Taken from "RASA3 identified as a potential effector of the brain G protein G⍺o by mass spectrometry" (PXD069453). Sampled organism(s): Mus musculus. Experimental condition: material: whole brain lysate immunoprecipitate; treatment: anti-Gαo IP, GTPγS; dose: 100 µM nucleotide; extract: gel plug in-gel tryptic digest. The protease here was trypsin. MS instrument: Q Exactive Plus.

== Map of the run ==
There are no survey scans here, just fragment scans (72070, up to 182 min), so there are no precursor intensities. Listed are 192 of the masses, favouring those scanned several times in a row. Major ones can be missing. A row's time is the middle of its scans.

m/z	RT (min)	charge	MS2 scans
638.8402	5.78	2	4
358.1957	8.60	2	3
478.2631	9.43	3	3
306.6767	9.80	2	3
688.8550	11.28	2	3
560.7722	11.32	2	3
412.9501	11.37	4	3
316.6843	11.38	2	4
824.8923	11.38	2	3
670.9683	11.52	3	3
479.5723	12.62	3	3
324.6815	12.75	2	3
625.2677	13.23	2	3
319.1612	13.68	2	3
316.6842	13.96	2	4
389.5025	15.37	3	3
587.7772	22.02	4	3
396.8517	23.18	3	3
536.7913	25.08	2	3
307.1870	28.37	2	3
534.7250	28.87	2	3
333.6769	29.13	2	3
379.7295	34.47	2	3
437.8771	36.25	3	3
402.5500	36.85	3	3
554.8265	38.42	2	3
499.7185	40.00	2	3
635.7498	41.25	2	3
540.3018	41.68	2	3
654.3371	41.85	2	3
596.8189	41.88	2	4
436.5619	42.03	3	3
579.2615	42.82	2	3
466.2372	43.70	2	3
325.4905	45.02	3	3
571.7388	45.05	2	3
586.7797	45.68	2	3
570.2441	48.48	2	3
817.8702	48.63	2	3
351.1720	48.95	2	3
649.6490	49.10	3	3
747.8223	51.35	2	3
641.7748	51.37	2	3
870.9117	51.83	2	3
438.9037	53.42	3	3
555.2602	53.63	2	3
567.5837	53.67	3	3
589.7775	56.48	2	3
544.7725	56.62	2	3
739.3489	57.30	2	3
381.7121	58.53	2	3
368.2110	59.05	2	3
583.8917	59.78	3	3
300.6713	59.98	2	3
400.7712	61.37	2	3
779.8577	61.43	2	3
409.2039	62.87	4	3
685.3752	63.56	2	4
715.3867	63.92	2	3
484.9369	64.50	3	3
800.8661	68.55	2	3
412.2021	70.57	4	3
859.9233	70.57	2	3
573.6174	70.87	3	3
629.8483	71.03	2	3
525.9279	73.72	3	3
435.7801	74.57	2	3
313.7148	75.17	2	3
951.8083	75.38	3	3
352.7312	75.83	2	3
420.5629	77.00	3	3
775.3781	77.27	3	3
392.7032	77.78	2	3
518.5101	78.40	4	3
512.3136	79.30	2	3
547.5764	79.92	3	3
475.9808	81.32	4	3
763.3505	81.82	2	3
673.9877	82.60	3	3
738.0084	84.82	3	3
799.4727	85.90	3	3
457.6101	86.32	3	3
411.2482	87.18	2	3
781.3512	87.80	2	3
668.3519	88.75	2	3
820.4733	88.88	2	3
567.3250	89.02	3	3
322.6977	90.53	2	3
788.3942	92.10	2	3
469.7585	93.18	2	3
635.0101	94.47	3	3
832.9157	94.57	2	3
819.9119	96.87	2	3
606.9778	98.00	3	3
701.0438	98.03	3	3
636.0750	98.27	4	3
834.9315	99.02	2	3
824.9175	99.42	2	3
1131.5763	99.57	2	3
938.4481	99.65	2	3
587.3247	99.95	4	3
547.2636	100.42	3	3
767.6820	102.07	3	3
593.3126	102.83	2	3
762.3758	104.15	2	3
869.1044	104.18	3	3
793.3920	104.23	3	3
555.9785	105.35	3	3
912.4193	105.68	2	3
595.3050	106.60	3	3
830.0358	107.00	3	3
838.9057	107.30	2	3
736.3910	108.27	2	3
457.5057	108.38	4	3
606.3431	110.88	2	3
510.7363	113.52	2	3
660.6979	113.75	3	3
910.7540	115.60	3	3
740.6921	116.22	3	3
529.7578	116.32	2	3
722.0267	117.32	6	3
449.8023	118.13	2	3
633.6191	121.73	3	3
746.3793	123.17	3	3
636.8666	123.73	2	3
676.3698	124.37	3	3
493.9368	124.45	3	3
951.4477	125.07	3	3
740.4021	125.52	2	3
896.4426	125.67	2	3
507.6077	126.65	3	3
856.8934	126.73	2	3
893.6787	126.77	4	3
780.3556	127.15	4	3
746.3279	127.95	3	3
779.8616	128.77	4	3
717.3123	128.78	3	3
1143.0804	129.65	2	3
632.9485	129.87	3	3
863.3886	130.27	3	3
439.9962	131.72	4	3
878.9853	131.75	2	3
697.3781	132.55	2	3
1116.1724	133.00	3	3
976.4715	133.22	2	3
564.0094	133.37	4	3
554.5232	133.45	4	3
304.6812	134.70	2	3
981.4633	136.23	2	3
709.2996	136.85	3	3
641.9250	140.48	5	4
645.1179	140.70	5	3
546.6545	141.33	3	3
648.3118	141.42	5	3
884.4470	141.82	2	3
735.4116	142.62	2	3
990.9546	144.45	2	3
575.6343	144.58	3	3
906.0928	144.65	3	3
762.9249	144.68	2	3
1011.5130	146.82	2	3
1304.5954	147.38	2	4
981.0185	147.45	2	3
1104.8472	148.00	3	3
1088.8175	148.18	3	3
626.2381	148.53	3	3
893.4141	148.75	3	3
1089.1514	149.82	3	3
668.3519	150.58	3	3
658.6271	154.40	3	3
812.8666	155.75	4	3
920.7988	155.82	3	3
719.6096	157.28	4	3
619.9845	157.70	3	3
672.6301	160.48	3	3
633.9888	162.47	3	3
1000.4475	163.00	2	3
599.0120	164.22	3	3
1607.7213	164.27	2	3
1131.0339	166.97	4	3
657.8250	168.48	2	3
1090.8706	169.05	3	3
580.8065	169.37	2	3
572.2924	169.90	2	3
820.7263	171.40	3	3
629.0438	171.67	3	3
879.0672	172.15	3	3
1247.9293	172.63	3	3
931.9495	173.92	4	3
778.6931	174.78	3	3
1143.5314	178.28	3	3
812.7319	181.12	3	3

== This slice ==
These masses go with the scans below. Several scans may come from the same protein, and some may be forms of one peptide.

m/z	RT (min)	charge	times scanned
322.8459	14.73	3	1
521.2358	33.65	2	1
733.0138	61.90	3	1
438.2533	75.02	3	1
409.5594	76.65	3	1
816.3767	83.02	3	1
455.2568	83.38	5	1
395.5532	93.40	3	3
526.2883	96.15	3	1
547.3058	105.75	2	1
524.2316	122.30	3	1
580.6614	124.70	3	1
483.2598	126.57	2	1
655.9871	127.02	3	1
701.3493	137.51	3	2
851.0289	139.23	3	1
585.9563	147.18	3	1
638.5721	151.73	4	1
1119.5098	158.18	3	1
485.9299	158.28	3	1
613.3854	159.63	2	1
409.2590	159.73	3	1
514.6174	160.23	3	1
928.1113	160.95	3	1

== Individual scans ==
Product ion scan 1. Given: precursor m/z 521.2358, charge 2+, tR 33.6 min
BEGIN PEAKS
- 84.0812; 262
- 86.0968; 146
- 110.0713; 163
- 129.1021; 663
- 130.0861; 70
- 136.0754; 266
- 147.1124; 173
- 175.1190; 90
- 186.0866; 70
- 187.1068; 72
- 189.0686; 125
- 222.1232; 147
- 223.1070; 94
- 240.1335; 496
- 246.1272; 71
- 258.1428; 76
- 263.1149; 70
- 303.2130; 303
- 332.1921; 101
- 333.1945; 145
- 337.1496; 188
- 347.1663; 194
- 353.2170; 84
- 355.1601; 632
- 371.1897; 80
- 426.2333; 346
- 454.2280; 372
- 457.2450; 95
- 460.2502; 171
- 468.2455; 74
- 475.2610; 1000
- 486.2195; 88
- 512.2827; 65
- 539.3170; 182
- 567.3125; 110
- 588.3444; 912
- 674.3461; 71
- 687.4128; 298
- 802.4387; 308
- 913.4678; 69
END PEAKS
Proposed peptide: no peptide assigned

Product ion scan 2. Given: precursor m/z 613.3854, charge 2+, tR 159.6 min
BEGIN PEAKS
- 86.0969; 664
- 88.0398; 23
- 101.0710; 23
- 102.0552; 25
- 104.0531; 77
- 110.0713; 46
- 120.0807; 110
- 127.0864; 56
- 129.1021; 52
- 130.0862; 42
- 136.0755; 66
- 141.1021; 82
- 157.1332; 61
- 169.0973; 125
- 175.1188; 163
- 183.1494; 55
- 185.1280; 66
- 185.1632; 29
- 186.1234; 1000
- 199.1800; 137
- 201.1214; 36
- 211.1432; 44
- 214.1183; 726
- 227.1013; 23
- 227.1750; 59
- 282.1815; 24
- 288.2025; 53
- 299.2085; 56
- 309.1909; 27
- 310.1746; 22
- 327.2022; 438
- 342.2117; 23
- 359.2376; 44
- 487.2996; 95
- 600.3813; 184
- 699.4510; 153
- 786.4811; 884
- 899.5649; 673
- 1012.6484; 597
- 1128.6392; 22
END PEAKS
Proposed peptide: NVLISVLQAIR
Chance of being right: 99%
Alternatives: n/a
Source protein: Cytoplasmic FMR1-interacting protein 2 (Cyfip2, Q5SQX6)
Labelled peaks: 186.1234 (a2+), 786.4811 (y7+), 214.1183 (b2+), 899.5649 (y8+), 86.0969 (L/I immonium), 1012.6484 (y9+), 327.2022 (b3+), 600.3813 (y5+), 175.1188 (y1+), 699.4510 (y6+), 199.1800 (int(LI-CO)), 487.2996 (y4+), 185.1280 (int(AI)), 157.1332 (int(AI-CO)), 227.1750 (int(LI)), 299.2085 (a3+), 288.2025 (y2+), 359.2376 (y3+), 201.1214 (int(IS)), 309.1909 (b3-H2O+), 101.0710 (Q immonium), 342.2117 (y3-NH3+), 310.1746 (b3-NH3+)

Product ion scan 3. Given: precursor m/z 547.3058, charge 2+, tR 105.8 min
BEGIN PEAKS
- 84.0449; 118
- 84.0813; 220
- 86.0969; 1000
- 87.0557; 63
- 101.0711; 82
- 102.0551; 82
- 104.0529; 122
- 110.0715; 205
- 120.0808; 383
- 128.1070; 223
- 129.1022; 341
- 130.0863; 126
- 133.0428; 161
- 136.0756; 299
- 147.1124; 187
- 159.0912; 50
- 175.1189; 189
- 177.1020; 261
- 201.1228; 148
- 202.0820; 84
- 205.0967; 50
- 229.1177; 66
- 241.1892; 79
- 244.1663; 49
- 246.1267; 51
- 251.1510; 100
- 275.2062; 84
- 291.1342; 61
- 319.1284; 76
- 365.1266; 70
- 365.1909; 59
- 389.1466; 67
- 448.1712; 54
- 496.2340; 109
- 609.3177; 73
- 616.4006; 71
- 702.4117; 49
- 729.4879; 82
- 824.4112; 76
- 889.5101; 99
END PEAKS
Proposed peptide: GFC(+57.02)IDILKK
Chance of being right: 99%
Alternatives: n/a
Source protein: Glutamate receptor ionotropic, NMDA 2B (Grin2b, Q01097) (or a close relative)
Labelled peaks: 86.0969 (L/I immonium), 120.0808 (F immonium), 129.1022 (y1-H2O+), 177.1020 (a2+), 84.0813 (K-NH3 immonium), 147.1124 (y1+), 133.0428 (C(cam) immonium), 201.1228 (int(ID-CO)), 130.0863 (y1-NH3+), 889.5101 (y7+), 275.2062 (y2+), 729.4879 (y6+), 616.4006 (y5+), 365.1266 (b3+), 389.1466 (int(C(+57.02)ID)), 229.1177 (int(ID)), 205.0967 (b2+)

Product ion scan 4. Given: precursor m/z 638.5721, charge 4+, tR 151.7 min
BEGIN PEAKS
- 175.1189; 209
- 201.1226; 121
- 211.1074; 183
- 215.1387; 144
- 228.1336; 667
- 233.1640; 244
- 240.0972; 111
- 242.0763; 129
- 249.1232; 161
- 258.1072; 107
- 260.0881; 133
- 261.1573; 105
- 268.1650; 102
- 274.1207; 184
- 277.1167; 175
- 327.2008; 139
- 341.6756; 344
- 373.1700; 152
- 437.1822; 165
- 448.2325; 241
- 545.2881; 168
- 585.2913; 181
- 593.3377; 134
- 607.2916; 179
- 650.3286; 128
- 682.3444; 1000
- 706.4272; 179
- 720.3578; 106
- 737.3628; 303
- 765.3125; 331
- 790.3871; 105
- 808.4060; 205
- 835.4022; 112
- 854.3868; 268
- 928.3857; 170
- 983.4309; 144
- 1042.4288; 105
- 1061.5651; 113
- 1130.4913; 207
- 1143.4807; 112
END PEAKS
Proposed peptide: VQVVSIKDYFLEFEGDPHC(+57.02)LR
Chance of being right: 90%
Alternatives: n/a
Source protein: Guanine nucleotide-binding protein subunit alpha-13 (Gna13, P27601)
Labelled peaks: 682.3444 (y5+), 228.1336 (b2+), 341.6756 (y5++), 854.3868 (y7+), 233.1640 (int(FL-CO)), 448.2325 (y3+), 175.1189 (y1+), 1130.4913 (y9+), 211.1074 (b2-NH3+), 585.2913 (y4+), 277.1167 (int(EF)), 249.1232 (int(EF-CO)), 983.4309 (y8+), 327.2008 (b3+), 201.1226 (int(SI)), 261.1573 (int(FL))
Likely co-fragmented peptide: LC(+57.02)YVALDFEQEMATAASSSSLEK, 4+, precursor 638.30. Ions: 274.1207 (b2+), 437.1822 (b3+), 607.2916 (b5+), 737.3628 (y7+), 808.4060 (y8+), 835.4022 (b7+)

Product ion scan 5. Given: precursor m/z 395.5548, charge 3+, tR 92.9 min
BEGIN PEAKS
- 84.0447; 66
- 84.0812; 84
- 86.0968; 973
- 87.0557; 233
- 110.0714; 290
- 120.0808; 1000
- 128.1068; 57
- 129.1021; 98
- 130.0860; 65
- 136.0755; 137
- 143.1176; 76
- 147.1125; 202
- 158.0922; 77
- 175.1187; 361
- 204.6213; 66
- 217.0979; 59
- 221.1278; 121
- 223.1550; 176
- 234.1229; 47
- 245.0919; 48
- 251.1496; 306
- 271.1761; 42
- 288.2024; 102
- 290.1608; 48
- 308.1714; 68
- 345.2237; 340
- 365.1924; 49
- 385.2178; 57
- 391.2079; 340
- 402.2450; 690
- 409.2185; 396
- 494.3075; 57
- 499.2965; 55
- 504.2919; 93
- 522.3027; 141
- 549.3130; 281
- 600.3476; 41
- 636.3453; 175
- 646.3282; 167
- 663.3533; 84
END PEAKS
Proposed peptide: HLGTLNFGGIR
Chance of being right: 99%
Alternatives: n/a
Source protein: V-type proton ATPase 116 kDa subunit a 1 (Atp6v0a1, Q9Z1G4)
Labelled peaks: 120.0808 (F immonium), 86.0968 (L/I immonium), 402.2450 (y4+), 409.2185 (b4+), 175.1187 (y1+), 391.2079 (b4-H2O+), 345.2237 (y3+), 251.1496 (b2+), 110.0714 (H immonium), 549.3130 (y5+), 87.0557 (N immonium), 223.1550 (a2+), 636.3453 (b6+), 646.3282 (y6-NH3+), 522.3027 (b5+), 288.2024 (y2+), 504.2919 (b5-H2O+), 663.3533 (y6+), 158.0922 (y1-NH3+), 308.1714 (b3+), 385.2178 (y4-NH3+), 494.3075 (a5+), 290.1608 (b3-H2O+), 271.1761 (y2-NH3+)

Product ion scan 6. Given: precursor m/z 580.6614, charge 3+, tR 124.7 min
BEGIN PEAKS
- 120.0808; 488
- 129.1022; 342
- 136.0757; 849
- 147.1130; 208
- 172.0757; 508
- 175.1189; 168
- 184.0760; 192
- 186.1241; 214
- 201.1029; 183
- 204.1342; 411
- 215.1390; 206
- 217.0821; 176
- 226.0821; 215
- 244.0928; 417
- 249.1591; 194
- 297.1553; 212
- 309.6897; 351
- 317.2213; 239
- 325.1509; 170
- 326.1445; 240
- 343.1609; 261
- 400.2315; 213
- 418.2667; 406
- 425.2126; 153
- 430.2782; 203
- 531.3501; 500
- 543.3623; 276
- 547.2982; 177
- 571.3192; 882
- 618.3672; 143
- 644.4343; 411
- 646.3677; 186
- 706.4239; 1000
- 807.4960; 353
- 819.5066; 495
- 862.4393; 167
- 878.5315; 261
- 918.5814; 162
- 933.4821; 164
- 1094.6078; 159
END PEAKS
Proposed peptide: RKDFVSEAYLITLGK
Chance of being right: 50%
Alternatives: RKDFVSEAYLLTLGK (prob. 50%)
The sequence fits with Ile and with Leu.
Source protein: Cytoplasmic FMR1-interacting protein 2 (Cyfip2, Q5SQX6) (or a close relative)
Labelled peaks under the best match: 136.0757 (Y immonium), 531.3501 (y5+), 120.0808 (F immonium), 644.4343 (y6+), 204.1342 (y2+), 418.2667 (y4+), 807.4960 (y7+), 129.1022 (y1-H2O+), 878.5315 (y8+), 317.2213 (y3+), 186.1241 (y2-H2O+), 400.2315 (b3+), 147.1130 (y1+), 215.1390 (int(IT)), 646.3677 (b5+), 547.2982 (b4+), 217.0821 (int(SE)), 862.4393 (b7+), 933.4821 (b8+), 1094.6078 (y10+)

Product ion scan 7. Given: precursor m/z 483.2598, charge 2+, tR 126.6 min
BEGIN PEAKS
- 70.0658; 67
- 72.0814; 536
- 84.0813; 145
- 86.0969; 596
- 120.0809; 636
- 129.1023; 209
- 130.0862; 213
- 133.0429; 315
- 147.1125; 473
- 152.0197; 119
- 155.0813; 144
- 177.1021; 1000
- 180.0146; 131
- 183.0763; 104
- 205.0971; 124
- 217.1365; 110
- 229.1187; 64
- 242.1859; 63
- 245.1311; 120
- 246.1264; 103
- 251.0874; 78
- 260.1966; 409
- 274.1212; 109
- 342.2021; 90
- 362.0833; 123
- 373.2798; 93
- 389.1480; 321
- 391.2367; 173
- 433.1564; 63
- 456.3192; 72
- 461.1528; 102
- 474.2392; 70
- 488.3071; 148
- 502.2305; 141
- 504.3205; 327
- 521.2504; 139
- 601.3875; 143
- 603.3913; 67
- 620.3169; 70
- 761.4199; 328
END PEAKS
Against scan 3, this peptide measures about 128.09 Da lighter. Shared peaks include that scan's b2+ and y1+. Moved by the same mass: that scan's y5+ to 488.3071 (y4+ here), y6+ to 601.3875 (y5+ here), y7+ to 761.4199 (y6+ here).
Proposed peptide: GFC(+57.02)IDILK
Chance of being right: 99%
Alternatives: n/a
Source protein: Glutamate receptor ionotropic, NMDA 2B (Grin2b, Q01097) (or a close relative)
Labelled peaks: 177.1021 (a2+), 120.0809 (F immonium), 86.0969 (L/I immonium), 147.1125 (y1+), 260.1966 (y2+), 761.4199 (y6+), 389.1480 (int(C(+57.02)ID)), 133.0429 (C(cam) immonium), 130.0862 (y1-NH3+), 129.1023 (y1-H2O+), 488.3071 (y4+), 84.0813 (K-NH3 immonium), 601.3875 (y5+), 502.2305 (int(C(+57.02)IDI)), 205.0971 (b2+), 274.1212 (int(C(+57.02)I)), 246.1264 (int(C(+57.02)I-CO)), 373.2798 (y3+), 342.2021 (int(IDI)), 229.1187 (int(ID)), 242.1859 (y2-H2O+)

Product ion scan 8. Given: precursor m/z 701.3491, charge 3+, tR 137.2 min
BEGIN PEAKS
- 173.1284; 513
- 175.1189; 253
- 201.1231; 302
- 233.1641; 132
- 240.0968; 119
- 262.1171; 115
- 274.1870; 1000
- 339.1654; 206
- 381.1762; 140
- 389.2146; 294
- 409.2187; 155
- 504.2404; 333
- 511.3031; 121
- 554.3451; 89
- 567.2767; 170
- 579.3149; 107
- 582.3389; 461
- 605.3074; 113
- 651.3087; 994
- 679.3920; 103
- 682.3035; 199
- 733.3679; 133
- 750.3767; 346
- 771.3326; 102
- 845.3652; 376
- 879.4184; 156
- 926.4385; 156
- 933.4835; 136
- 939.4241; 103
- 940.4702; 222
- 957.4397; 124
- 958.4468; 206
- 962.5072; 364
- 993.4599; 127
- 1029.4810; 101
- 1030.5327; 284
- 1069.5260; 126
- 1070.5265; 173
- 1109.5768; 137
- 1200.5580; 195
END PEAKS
Proposed peptide: no confident match

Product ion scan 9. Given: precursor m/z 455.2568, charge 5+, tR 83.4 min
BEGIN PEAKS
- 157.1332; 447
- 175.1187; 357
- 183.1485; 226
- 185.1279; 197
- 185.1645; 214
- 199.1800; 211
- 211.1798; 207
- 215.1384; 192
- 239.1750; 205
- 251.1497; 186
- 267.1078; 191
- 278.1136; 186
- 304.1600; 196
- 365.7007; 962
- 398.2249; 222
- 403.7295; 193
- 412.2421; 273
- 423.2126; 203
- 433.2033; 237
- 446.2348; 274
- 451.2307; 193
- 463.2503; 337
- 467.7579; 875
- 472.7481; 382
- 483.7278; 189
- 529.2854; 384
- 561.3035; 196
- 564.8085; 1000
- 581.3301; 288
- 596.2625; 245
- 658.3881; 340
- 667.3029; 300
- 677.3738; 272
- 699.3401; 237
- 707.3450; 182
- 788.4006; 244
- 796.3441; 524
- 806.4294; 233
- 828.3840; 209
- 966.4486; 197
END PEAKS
Proposed peptide: KVAAGHELQPLAIVDQRPSSR
Chance of being right: 90%
Alternatives: n/a
Source protein: Gap junction alpha-1 protein (Gja1, P23242)
Labelled peaks: 564.8085 (y10++), 365.7007 (y6++), 467.7579 (b9++), 529.2854 (y9++), 472.7481 (y8++), 175.1187 (y1+), 446.2348 (y4+), 423.2126 (y7++), 403.7295 (b8++)

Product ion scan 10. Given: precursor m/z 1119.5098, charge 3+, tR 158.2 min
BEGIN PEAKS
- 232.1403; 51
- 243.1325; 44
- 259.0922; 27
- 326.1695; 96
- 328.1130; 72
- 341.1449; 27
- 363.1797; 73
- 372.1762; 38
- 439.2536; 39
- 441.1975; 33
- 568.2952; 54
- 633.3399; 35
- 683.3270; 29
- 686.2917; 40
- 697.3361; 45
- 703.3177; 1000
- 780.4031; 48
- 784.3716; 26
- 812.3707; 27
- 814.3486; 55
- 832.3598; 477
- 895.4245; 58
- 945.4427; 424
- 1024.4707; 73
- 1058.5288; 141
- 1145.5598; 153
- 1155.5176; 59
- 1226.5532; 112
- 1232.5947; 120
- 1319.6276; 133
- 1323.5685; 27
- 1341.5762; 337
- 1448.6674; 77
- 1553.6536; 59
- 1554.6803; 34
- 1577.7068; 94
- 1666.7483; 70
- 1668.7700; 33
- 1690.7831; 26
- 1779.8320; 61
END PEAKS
Proposed peptide: KTQQFFDEMADPDLLEESSSLLEPNEMGR
Chance of being right: 99%
Alternatives: n/a
Source protein: a variant or close relative of V-type proton ATPase 116 kDa subunit a 1 (Atp6v0a1, Q9Z1G4)
Labelled peaks: 703.3177 (y6+), 832.3598 (y7+), 945.4427 (y8+), 1341.5762 (b11+), 1145.5598 (y10+), 1058.5288 (y9+), 1319.6276 (y12+), 1232.5947 (y11+), 1226.5532 (b10+), 326.1695 (int(PDL)), 1577.7068 (y14+), 1448.6674 (y13+), 363.1797 (y3+), 1024.4707 (b8+), 328.1130 (int(DPD)), 1666.7483 (b14+), 1779.8320 (b15+), 1553.6536 (b13+), 1155.5176 (b9+), 895.4245 (b7+), 814.3486 (y7-H2O+), 568.2952 (int(PDLLE)), 232.1403 (y2+), 780.4031 (b6+), 697.3361 (int(PDLLEE)), 243.1325 (int(LE)), 686.2917 (y6-NH3+), 439.2536 (int(PDLL)), 372.1762 (int(LEE)), 633.3399 (b5+), 1554.6803 (b27-NH3++), 441.1975 (int(DPDL)), 1323.5685 (b11-H2O+), 341.1449 (int(EPN)), 259.0922 (int(EE)), 1690.7831 (y15+)

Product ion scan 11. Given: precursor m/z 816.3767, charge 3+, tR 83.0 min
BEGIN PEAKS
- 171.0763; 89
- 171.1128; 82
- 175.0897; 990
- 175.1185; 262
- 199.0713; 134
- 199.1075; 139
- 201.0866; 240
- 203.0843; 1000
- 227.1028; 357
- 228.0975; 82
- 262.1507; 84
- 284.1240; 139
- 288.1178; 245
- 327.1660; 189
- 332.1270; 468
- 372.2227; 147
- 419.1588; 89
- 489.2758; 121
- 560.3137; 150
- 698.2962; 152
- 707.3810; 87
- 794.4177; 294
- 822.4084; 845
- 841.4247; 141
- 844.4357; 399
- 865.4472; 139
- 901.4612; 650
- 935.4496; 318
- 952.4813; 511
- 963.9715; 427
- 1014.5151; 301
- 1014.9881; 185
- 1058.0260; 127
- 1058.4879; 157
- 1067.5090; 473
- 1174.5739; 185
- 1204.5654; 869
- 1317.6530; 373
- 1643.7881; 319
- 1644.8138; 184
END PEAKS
Proposed peptide: not identified

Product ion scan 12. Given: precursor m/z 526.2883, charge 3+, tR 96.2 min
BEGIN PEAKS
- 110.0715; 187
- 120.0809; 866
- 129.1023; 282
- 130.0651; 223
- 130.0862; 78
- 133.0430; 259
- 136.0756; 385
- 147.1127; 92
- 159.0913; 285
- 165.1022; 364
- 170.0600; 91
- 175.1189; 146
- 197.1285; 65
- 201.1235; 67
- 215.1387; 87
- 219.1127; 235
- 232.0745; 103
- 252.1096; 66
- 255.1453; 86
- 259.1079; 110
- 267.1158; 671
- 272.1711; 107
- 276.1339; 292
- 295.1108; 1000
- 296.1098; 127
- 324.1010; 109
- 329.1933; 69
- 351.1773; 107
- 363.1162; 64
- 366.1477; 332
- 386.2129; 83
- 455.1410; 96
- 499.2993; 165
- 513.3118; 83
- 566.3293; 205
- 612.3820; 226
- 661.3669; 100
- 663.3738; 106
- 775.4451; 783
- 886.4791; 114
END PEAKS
Proposed peptide: unknown

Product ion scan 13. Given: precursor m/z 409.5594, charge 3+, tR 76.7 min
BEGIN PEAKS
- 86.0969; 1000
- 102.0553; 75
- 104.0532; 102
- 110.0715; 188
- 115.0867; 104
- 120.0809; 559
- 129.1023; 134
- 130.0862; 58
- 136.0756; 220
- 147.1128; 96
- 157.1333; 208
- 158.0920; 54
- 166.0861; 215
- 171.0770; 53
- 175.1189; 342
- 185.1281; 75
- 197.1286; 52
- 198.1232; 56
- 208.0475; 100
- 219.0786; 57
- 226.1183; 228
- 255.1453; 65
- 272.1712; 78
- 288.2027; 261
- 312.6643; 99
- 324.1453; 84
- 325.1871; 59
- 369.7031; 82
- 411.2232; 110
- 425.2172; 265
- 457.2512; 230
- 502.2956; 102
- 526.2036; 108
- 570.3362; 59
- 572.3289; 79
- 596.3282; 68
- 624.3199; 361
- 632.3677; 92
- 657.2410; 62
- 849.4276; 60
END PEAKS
Proposed peptide: RASHTAPQVLF
Chance of being right: 50%
Alternatives: n/a
Source protein: Actin-related protein 2/3 complex subunit 2 (Arpc2, Q9CVB6), if the peptide is right
Labelled peaks: 86.0969 (L/I immonium), 120.0809 (F immonium), 624.3199 (b6+), 425.2172 (b8++), 226.1183 (int(PQ)), 166.0861 (y1+), 110.0715 (H immonium), 312.6643 (b6++), 596.3282 (a6+), 849.4276 (b8+), 325.1871 (int(PQV)), 198.1232 (int(PQ-CO)), 158.0920 (b3++)

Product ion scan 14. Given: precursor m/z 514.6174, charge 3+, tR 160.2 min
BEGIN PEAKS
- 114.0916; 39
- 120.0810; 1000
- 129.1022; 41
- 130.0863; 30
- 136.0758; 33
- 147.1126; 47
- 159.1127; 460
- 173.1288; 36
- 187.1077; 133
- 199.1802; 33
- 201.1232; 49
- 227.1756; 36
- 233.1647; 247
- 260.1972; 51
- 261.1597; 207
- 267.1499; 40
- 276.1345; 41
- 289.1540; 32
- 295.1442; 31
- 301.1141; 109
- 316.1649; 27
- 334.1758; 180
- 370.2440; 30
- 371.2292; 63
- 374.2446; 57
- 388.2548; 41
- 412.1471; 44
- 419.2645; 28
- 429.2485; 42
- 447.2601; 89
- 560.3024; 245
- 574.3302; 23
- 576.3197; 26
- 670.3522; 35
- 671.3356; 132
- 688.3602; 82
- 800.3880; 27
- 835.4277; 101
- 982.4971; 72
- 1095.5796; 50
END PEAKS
Proposed peptide: SVFIIFFQGDQLK
Chance of being right: 99%
Alternatives: n/a
Source protein: V-type proton ATPase 116 kDa subunit a 1 (Atp6v0a1, Q9Z1G4)
Labelled peaks: 120.0810 (F immonium), 159.1127 (a2+), 233.1647 (int(FI-CO)), 560.3024 (y5+), 261.1597 (int(FI)), 334.1758 (b3+), 187.1077 (b2+), 671.3356 (y6-NH3+), 301.1141 (int(QGD)), 835.4277 (y7+), 447.2601 (b4+), 688.3602 (y6+), 982.4971 (y8+), 371.2292 (y3-NH3+), 374.2446 (int(FII)), 260.1972 (y2+), 1095.5796 (y9+), 147.1126 (y1+), 429.2485 (b4-H2O+), 388.2548 (y3+), 129.1022 (y1-H2O+), 276.1345 (int(FQ)), 267.1499 (int(FF-CO)), 227.1756 (int(II)), 670.3522 (y6-H2O+), 199.1802 (int(II-CO)), 295.1442 (int(FF)), 370.2440 (y3-H2O+), 130.0863 (y1-NH3+), 419.2645 (a4+), 316.1649 (b3-H2O+)

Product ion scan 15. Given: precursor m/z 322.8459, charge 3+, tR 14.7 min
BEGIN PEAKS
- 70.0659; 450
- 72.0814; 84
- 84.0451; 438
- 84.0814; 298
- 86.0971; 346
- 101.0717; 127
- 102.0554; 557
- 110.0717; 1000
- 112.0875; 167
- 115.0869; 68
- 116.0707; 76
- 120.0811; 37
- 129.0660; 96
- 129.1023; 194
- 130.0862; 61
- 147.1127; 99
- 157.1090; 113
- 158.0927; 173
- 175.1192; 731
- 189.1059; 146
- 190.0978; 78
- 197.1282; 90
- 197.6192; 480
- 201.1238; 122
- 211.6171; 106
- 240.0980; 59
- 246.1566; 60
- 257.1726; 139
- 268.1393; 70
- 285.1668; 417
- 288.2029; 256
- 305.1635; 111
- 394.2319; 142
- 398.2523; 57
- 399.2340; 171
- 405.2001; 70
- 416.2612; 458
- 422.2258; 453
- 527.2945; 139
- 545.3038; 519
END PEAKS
Proposed peptide: RQHEQLR
Chance of being right: 99%
Alternatives: n/a
Source protein: Cytoplasmic dynein 1 heavy chain 1 (Dync1h1, Q9JHU4)
Labelled peaks: 110.0717 (H immonium), 175.1192 (y1+), 102.0554 (E immonium), 545.3038 (y4+), 416.2612 (y3+), 422.2258 (b3+), 84.0451 (E-H2O immonium), 285.1668 (b2+), 86.0971 (L/I immonium), 288.2029 (y2+), 158.0927 (y1-NH3+), 399.2340 (y3-NH3+), 112.0875 (R-NH3 immonium), 394.2319 (a3+), 257.1726 (a2+), 527.2945 (y4-H2O+), 101.0717 (Q immonium), 157.1090 (y1-H2O+), 211.6171 (b3++), 268.1393 (b2-NH3+), 405.2001 (b3-NH3+), 398.2523 (y3-H2O+)

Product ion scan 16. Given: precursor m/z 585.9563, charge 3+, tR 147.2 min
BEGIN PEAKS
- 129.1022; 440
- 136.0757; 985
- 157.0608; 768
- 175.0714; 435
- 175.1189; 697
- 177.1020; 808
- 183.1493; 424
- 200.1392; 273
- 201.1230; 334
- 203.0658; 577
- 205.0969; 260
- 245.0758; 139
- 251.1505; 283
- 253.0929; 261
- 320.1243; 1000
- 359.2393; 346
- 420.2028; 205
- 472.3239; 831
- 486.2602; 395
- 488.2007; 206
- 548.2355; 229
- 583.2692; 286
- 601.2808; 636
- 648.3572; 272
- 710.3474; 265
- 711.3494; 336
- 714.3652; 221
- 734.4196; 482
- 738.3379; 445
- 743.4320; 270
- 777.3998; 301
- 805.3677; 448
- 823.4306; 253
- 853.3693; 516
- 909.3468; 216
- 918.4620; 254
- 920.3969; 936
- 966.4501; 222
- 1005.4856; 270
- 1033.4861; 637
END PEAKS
Proposed peptide: SDEEYRELFDLALR
Chance of being right: 99%
Alternatives: n/a
Source protein: Cytoplasmic FMR1-interacting protein 2 (Cyfip2, Q5SQX6)
Labelled peaks: 136.0757 (Y immonium), 472.3239 (y4+), 175.1189 (y1+), 203.0658 (b2+), 734.4196 (y6+), 175.0714 (a2+), 359.2393 (y3+), 777.3998 (y12++), 648.3572 (y10++)

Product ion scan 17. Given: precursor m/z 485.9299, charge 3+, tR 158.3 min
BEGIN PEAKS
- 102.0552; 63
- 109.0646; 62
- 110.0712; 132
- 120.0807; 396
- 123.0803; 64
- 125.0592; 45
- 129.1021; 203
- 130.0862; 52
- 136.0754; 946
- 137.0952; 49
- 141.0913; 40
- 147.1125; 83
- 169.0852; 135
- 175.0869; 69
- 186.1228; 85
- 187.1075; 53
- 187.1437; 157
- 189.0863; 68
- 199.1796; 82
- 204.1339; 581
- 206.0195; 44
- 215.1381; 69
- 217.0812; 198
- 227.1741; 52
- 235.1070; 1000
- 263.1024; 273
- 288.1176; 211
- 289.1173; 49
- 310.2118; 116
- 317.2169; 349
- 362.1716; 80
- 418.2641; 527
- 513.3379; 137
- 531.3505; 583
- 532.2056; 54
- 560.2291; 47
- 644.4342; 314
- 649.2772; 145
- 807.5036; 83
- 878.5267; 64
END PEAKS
Proposed peptide: DFVSEAYLITLGK
Chance of being right: 50%
Alternatives: DFVSEAYLLTLGK (prob. 50%)
The sequence fits with Ile and with Leu.
Source protein: Cytoplasmic FMR1-interacting protein 2 (Cyfip2, Q5SQX6) (or a close relative)
Labelled peaks under the best match: 235.1070 (a2+), 136.0754 (Y immonium), 531.3505 (y5+), 204.1339 (y2+), 418.2641 (y4+), 120.0807 (F immonium), 317.2169 (y3+), 644.4342 (y6+), 263.1024 (b2+), 288.1176 (int(SEA)), 129.1021 (y1-H2O+), 217.0812 (int(SE)), 187.1437 (int(IT-CO)), 649.2772 (b6+), 513.3379 (y5-H2O+), 186.1228 (y2-H2O+), 147.1125 (y1+), 807.5036 (y7+), 199.1796 (int(LI-CO)), 362.1716 (b3+), 215.1381 (int(IT)), 189.0863 (int(SE-CO)), 878.5267 (y8+), 102.0552 (E immonium), 187.1075 (y2-NH3+), 130.0862 (y1-NH3+), 227.1741 (int(LI)), 560.2291 (b5-H2O+)

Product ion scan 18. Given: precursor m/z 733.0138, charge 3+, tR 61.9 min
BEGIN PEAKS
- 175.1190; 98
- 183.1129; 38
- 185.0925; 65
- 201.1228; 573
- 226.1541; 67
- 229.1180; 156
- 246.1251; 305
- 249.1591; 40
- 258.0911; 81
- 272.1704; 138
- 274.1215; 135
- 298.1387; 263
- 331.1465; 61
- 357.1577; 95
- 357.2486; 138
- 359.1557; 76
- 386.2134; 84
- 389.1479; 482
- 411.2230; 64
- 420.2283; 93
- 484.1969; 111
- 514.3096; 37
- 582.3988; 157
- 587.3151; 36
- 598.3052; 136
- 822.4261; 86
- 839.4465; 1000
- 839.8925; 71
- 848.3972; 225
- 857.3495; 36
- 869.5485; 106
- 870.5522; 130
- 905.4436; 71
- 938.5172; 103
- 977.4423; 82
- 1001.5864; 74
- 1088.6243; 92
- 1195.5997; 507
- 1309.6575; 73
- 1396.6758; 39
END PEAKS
Proposed peptide: DIC(+57.02)IGNQSNPC(+57.02)VPNNKNPR
Chance of being right: 99%
Alternatives: n/a
Source protein: Glutamate receptor ionotropic, NMDA 2B (Grin2b, Q01097)
Labelled peaks: 839.4465 (y7+), 201.1228 (a2+), 1195.5997 (y10+), 389.1479 (b3+), 246.1251 (int(IC(+57.02)-CO)), 848.3972 (y15++), 229.1180 (b2+), 272.1704 (y2+), 598.3052 (y10++), 274.1215 (int(IC(+57.02))), 938.5172 (y8+), 175.1190 (y1+), 357.1577 (int(PC(+57.02)V)), 420.2283 (y7++), 822.4261 (y7-NH3+), 386.2134 (y3+), 258.0911 (int(PC(+57.02))), 839.8925 (y15-NH3++), 1396.6758 (y12+), 514.3096 (y4+)

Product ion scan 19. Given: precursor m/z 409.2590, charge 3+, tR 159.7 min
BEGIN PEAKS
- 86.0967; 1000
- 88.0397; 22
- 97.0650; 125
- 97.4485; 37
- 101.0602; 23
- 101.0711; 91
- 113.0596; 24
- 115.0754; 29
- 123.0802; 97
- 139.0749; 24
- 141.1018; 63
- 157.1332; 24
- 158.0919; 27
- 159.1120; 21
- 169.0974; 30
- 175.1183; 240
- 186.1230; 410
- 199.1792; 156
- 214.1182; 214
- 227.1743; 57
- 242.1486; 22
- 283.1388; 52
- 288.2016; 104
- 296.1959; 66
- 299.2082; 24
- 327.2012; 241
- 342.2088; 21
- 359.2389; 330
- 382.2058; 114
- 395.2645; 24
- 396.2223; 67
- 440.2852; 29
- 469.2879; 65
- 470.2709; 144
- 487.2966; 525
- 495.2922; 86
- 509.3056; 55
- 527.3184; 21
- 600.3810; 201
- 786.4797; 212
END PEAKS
The same neutral mass as scan 2, in a different charge state and at about the same time. The peaks in common include scan 2's b2+, b3+, y1+, y2+, y3+, y4+, y5+ and y7+.
Proposed peptide: NVLISVLQAIR
Chance of being right: 99%
Alternatives: n/a
Source protein: Cytoplasmic FMR1-interacting protein 2 (Cyfip2, Q5SQX6)
Labelled peaks: 86.0967 (L/I immonium), 487.2966 (y4+), 186.1230 (a2+), 359.2389 (y3+), 327.2012 (b3+), 175.1183 (y1+), 214.1182 (b2+), 786.4797 (y7+), 600.3810 (y5+), 199.1792 (int(LI-CO)), 470.2709 (y4-NH3+), 288.2016 (y2+), 101.0711 (Q immonium), 469.2879 (y4-H2O+), 227.1743 (int(LI)), 509.3056 (b5-H2O+), 440.2852 (b4+), 158.0919 (y1-NH3+), 299.2082 (a3+), 242.1486 (int(LQ)), 527.3184 (b5+), 342.2088 (y3-NH3+)

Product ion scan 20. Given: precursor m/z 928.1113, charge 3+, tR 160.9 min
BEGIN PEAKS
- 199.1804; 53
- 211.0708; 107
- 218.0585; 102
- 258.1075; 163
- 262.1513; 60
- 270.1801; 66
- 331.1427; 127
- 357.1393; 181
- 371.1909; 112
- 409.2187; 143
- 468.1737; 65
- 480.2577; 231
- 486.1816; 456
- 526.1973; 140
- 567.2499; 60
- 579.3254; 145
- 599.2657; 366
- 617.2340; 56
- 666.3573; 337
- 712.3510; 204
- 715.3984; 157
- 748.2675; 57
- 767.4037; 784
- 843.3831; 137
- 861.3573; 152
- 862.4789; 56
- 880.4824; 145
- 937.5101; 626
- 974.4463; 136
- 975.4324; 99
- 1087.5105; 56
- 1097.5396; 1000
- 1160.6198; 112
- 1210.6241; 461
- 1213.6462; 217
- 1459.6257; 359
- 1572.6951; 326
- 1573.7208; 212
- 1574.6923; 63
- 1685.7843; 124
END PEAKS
Proposed peptide: unknown

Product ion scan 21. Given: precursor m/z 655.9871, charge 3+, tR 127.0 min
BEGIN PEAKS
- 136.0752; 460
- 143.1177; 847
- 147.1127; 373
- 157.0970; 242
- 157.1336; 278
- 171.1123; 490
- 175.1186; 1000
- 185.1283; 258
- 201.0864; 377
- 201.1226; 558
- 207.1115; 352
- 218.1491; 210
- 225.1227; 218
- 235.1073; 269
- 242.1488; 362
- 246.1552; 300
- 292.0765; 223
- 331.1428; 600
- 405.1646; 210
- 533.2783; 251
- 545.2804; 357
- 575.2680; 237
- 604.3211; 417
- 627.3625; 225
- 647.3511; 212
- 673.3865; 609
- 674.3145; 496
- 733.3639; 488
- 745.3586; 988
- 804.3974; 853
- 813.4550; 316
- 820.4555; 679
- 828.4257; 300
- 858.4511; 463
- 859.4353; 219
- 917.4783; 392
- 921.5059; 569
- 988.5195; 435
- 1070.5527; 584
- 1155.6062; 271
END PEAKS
Proposed peptide: no confident match

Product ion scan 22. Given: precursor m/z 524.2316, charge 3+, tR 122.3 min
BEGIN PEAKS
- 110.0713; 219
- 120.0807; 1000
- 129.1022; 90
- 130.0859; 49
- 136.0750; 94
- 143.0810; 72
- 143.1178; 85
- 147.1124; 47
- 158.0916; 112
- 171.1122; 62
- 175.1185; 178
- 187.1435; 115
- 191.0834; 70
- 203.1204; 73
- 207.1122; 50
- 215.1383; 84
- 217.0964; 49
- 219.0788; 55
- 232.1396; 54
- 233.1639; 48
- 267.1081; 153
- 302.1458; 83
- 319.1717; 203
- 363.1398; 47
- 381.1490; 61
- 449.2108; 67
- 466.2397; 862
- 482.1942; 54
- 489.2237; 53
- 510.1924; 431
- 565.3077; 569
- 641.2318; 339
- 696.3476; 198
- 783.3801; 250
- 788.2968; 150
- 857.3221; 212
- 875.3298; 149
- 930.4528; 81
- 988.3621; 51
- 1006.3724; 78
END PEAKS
Proposed peptide: HENEMFSMVFSGR
Chance of being right: 99%
Alternatives: n/a
Source protein: V-type proton ATPase 116 kDa subunit a 1 (Atp6v0a1, Q9Z1G4)
Labelled peaks: 120.0807 (F immonium), 466.2397 (y4+), 565.3077 (y5+), 510.1924 (b4+), 641.2318 (b5+), 783.3801 (y7+), 110.0713 (H immonium), 857.3221 (b7-H2O+), 319.1717 (y3+), 696.3476 (y6+), 175.1185 (y1+), 267.1081 (b2+), 788.2968 (b6+), 875.3298 (b7+), 158.0916 (y1-NH3+), 302.1458 (y3-NH3+), 930.4528 (y8+), 1006.3724 (b8+), 191.0834 (int(SM-CO)), 449.2108 (y4-NH3+), 381.1490 (b3+), 219.0788 (int(SM)), 232.1396 (y2+), 482.1942 (a4+), 988.3621 (b8-H2O+), 363.1398 (b3-H2O+)

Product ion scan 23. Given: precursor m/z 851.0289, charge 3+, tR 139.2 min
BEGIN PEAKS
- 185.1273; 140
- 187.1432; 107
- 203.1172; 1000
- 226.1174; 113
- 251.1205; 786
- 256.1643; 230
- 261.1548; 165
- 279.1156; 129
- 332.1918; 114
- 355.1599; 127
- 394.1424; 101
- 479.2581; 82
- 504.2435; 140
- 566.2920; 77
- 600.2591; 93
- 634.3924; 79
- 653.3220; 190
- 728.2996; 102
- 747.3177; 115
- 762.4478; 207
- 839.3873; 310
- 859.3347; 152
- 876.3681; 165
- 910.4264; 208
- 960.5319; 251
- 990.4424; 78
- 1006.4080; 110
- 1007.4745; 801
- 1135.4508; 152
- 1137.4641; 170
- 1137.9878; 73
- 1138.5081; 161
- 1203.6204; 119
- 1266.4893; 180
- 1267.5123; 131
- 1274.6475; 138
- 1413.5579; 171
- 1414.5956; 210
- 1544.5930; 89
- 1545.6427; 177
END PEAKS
Proposed peptide: FMDGSPYAHMFEMPAGESSFANK
Chance of being right: 98%
Alternatives: n/a
Source protein: Glutamate receptor ionotropic, NMDA 2B (Grin2b, Q01097)
Labelled peaks: 1007.4745 (y10+), 251.1205 (a2+), 839.3873 (y8+), 910.4264 (y9+), 653.3220 (y6+), 1266.4893 (b11-H2O+), 1413.5579 (b12+), 261.1548 (y2+), 1138.5081 (y11+), 504.2435 (y10++), 279.1156 (b2+), 355.1599 (int(PAGE)), 332.1918 (y3+), 226.1174 (int(PAG)), 1006.4080 (b9+), 394.1424 (b3+), 600.2591 (int(PYAHM)), 1544.5930 (b13+), 479.2581 (y4+), 990.4424 (y10-NH3+), 566.2920 (y5+)

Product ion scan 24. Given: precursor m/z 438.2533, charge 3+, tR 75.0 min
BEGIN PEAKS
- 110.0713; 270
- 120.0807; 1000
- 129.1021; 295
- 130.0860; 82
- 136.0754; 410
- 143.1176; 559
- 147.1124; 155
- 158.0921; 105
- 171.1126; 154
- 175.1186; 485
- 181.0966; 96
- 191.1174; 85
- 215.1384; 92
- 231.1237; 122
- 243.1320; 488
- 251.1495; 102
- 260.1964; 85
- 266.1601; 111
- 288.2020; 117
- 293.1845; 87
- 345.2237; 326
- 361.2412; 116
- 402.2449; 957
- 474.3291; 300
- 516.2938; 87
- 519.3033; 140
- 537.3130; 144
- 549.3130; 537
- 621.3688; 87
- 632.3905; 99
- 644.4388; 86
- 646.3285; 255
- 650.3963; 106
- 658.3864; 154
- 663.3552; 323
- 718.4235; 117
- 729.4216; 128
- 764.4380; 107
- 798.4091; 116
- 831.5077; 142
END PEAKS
Compared with scan 5, this peptide measures about 128.10 Da heavier. Shared peaks include that scan's y1+, y2+, y3+, y4+, y5+ and y6+. Shifted by that mass: scan 5's b4+ to 537.3130 (b5+ here), b5+ to 650.3963 (b6+ here), b6+ to 764.4380 (b7+ here).
Proposed peptide: KHLGTLNFGGIR
Chance of being right: 99%
Alternatives: n/a
Source protein: V-type proton ATPase 116 kDa subunit a 1 (Atp6v0a1, Q9Z1G4)
Labelled peaks: 120.0807 (F immonium), 402.2449 (y4+), 143.1176 (int(LG-CO)), 549.3130 (y5+), 175.1186 (y1+), 345.2237 (y3+), 663.3552 (y6+), 110.0713 (H immonium), 646.3285 (y6-NH3+), 171.1126 (int(LG)), 537.3130 (b5+), 519.3033 (b5-H2O+), 288.2020 (y2+), 266.1601 (b2+), 764.4380 (b7+), 650.3963 (b6+), 158.0921 (y1-NH3+), 251.1495 (int(HL)), 632.3905 (b6-H2O+), 215.1384 (int(TL))

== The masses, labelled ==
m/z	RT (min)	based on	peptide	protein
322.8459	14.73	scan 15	RQHEQLR	Dync1h1
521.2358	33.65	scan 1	unlabelled	-
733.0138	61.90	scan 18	DIC(+57.02)IGNQSNPC(+57.02)VPNNKNPR	Grin2b
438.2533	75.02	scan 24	KHLGTLNFGGIR	Atp6v0a1
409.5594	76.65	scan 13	RASHTAPQVLF (uncertain)	Arpc2, if the peptide is right
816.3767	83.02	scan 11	unlabelled	-
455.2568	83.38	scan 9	KVAAGHELQPLAIVDQRPSSR	Gja1
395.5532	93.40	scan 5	HLGTLNFGGIR	Atp6v0a1
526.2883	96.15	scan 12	unlabelled	-
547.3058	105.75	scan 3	GFC(+57.02)IDILKK	Grin2b (or a close relative)
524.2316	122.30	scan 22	HENEMFSMVFSGR	Atp6v0a1
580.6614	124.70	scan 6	RKDFVSEAYLITLGK (I or L uncertain)	Cyfip2 (or a close relative)
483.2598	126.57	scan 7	GFC(+57.02)IDILK	Grin2b (or a close relative)
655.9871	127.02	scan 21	unlabelled	-
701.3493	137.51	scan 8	unlabelled	-
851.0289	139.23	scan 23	FMDGSPYAHMFEMPAGESSFANK	Grin2b
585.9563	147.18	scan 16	SDEEYRELFDLALR	Cyfip2
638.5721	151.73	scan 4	VQVVSIKDYFLEFEGDPHC(+57.02)LR	Gna13
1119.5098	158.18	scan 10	KTQQFFDEMADPDLLEESSSLLEPNEMGR	a variant or close relative of Atp6v0a1
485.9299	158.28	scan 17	DFVSEAYLITLGK (I or L uncertain)	Cyfip2 (or a close relative)
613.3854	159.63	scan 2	NVLISVLQAIR	Cyfip2
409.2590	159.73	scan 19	NVLISVLQAIR	Cyfip2
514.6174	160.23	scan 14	SVFIIFFQGDQLK	Atp6v0a1
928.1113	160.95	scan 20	unlabelled	-

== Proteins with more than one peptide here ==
- Scans 2, 6, 16, 17 and 19: 4 peptides of Cytoplasmic FMR1-interacting protein 2 (Cyfip2, Q5SQX6). These scans cover residues 149-163, 382-395 and 504-514 of its 1253 residues. 2 of the peptides could also come from a close relative.
- Scans 3, 7, 18 and 23: 4 peptides of Glutamate receptor ionotropic, NMDA 2B (Grin2b, Q01097). These scans cover residues 459-467, 1330-1352 and 1443-1461 of its 1482 residues. 2 of the peptides could also come from a close relative.
- Scans 5, 10, 14, 22 and 24: 5 peptides of V-type proton ATPase 116 kDa subunit a 1 (Atp6v0a1, Q9Z1G4) or of its close relatives.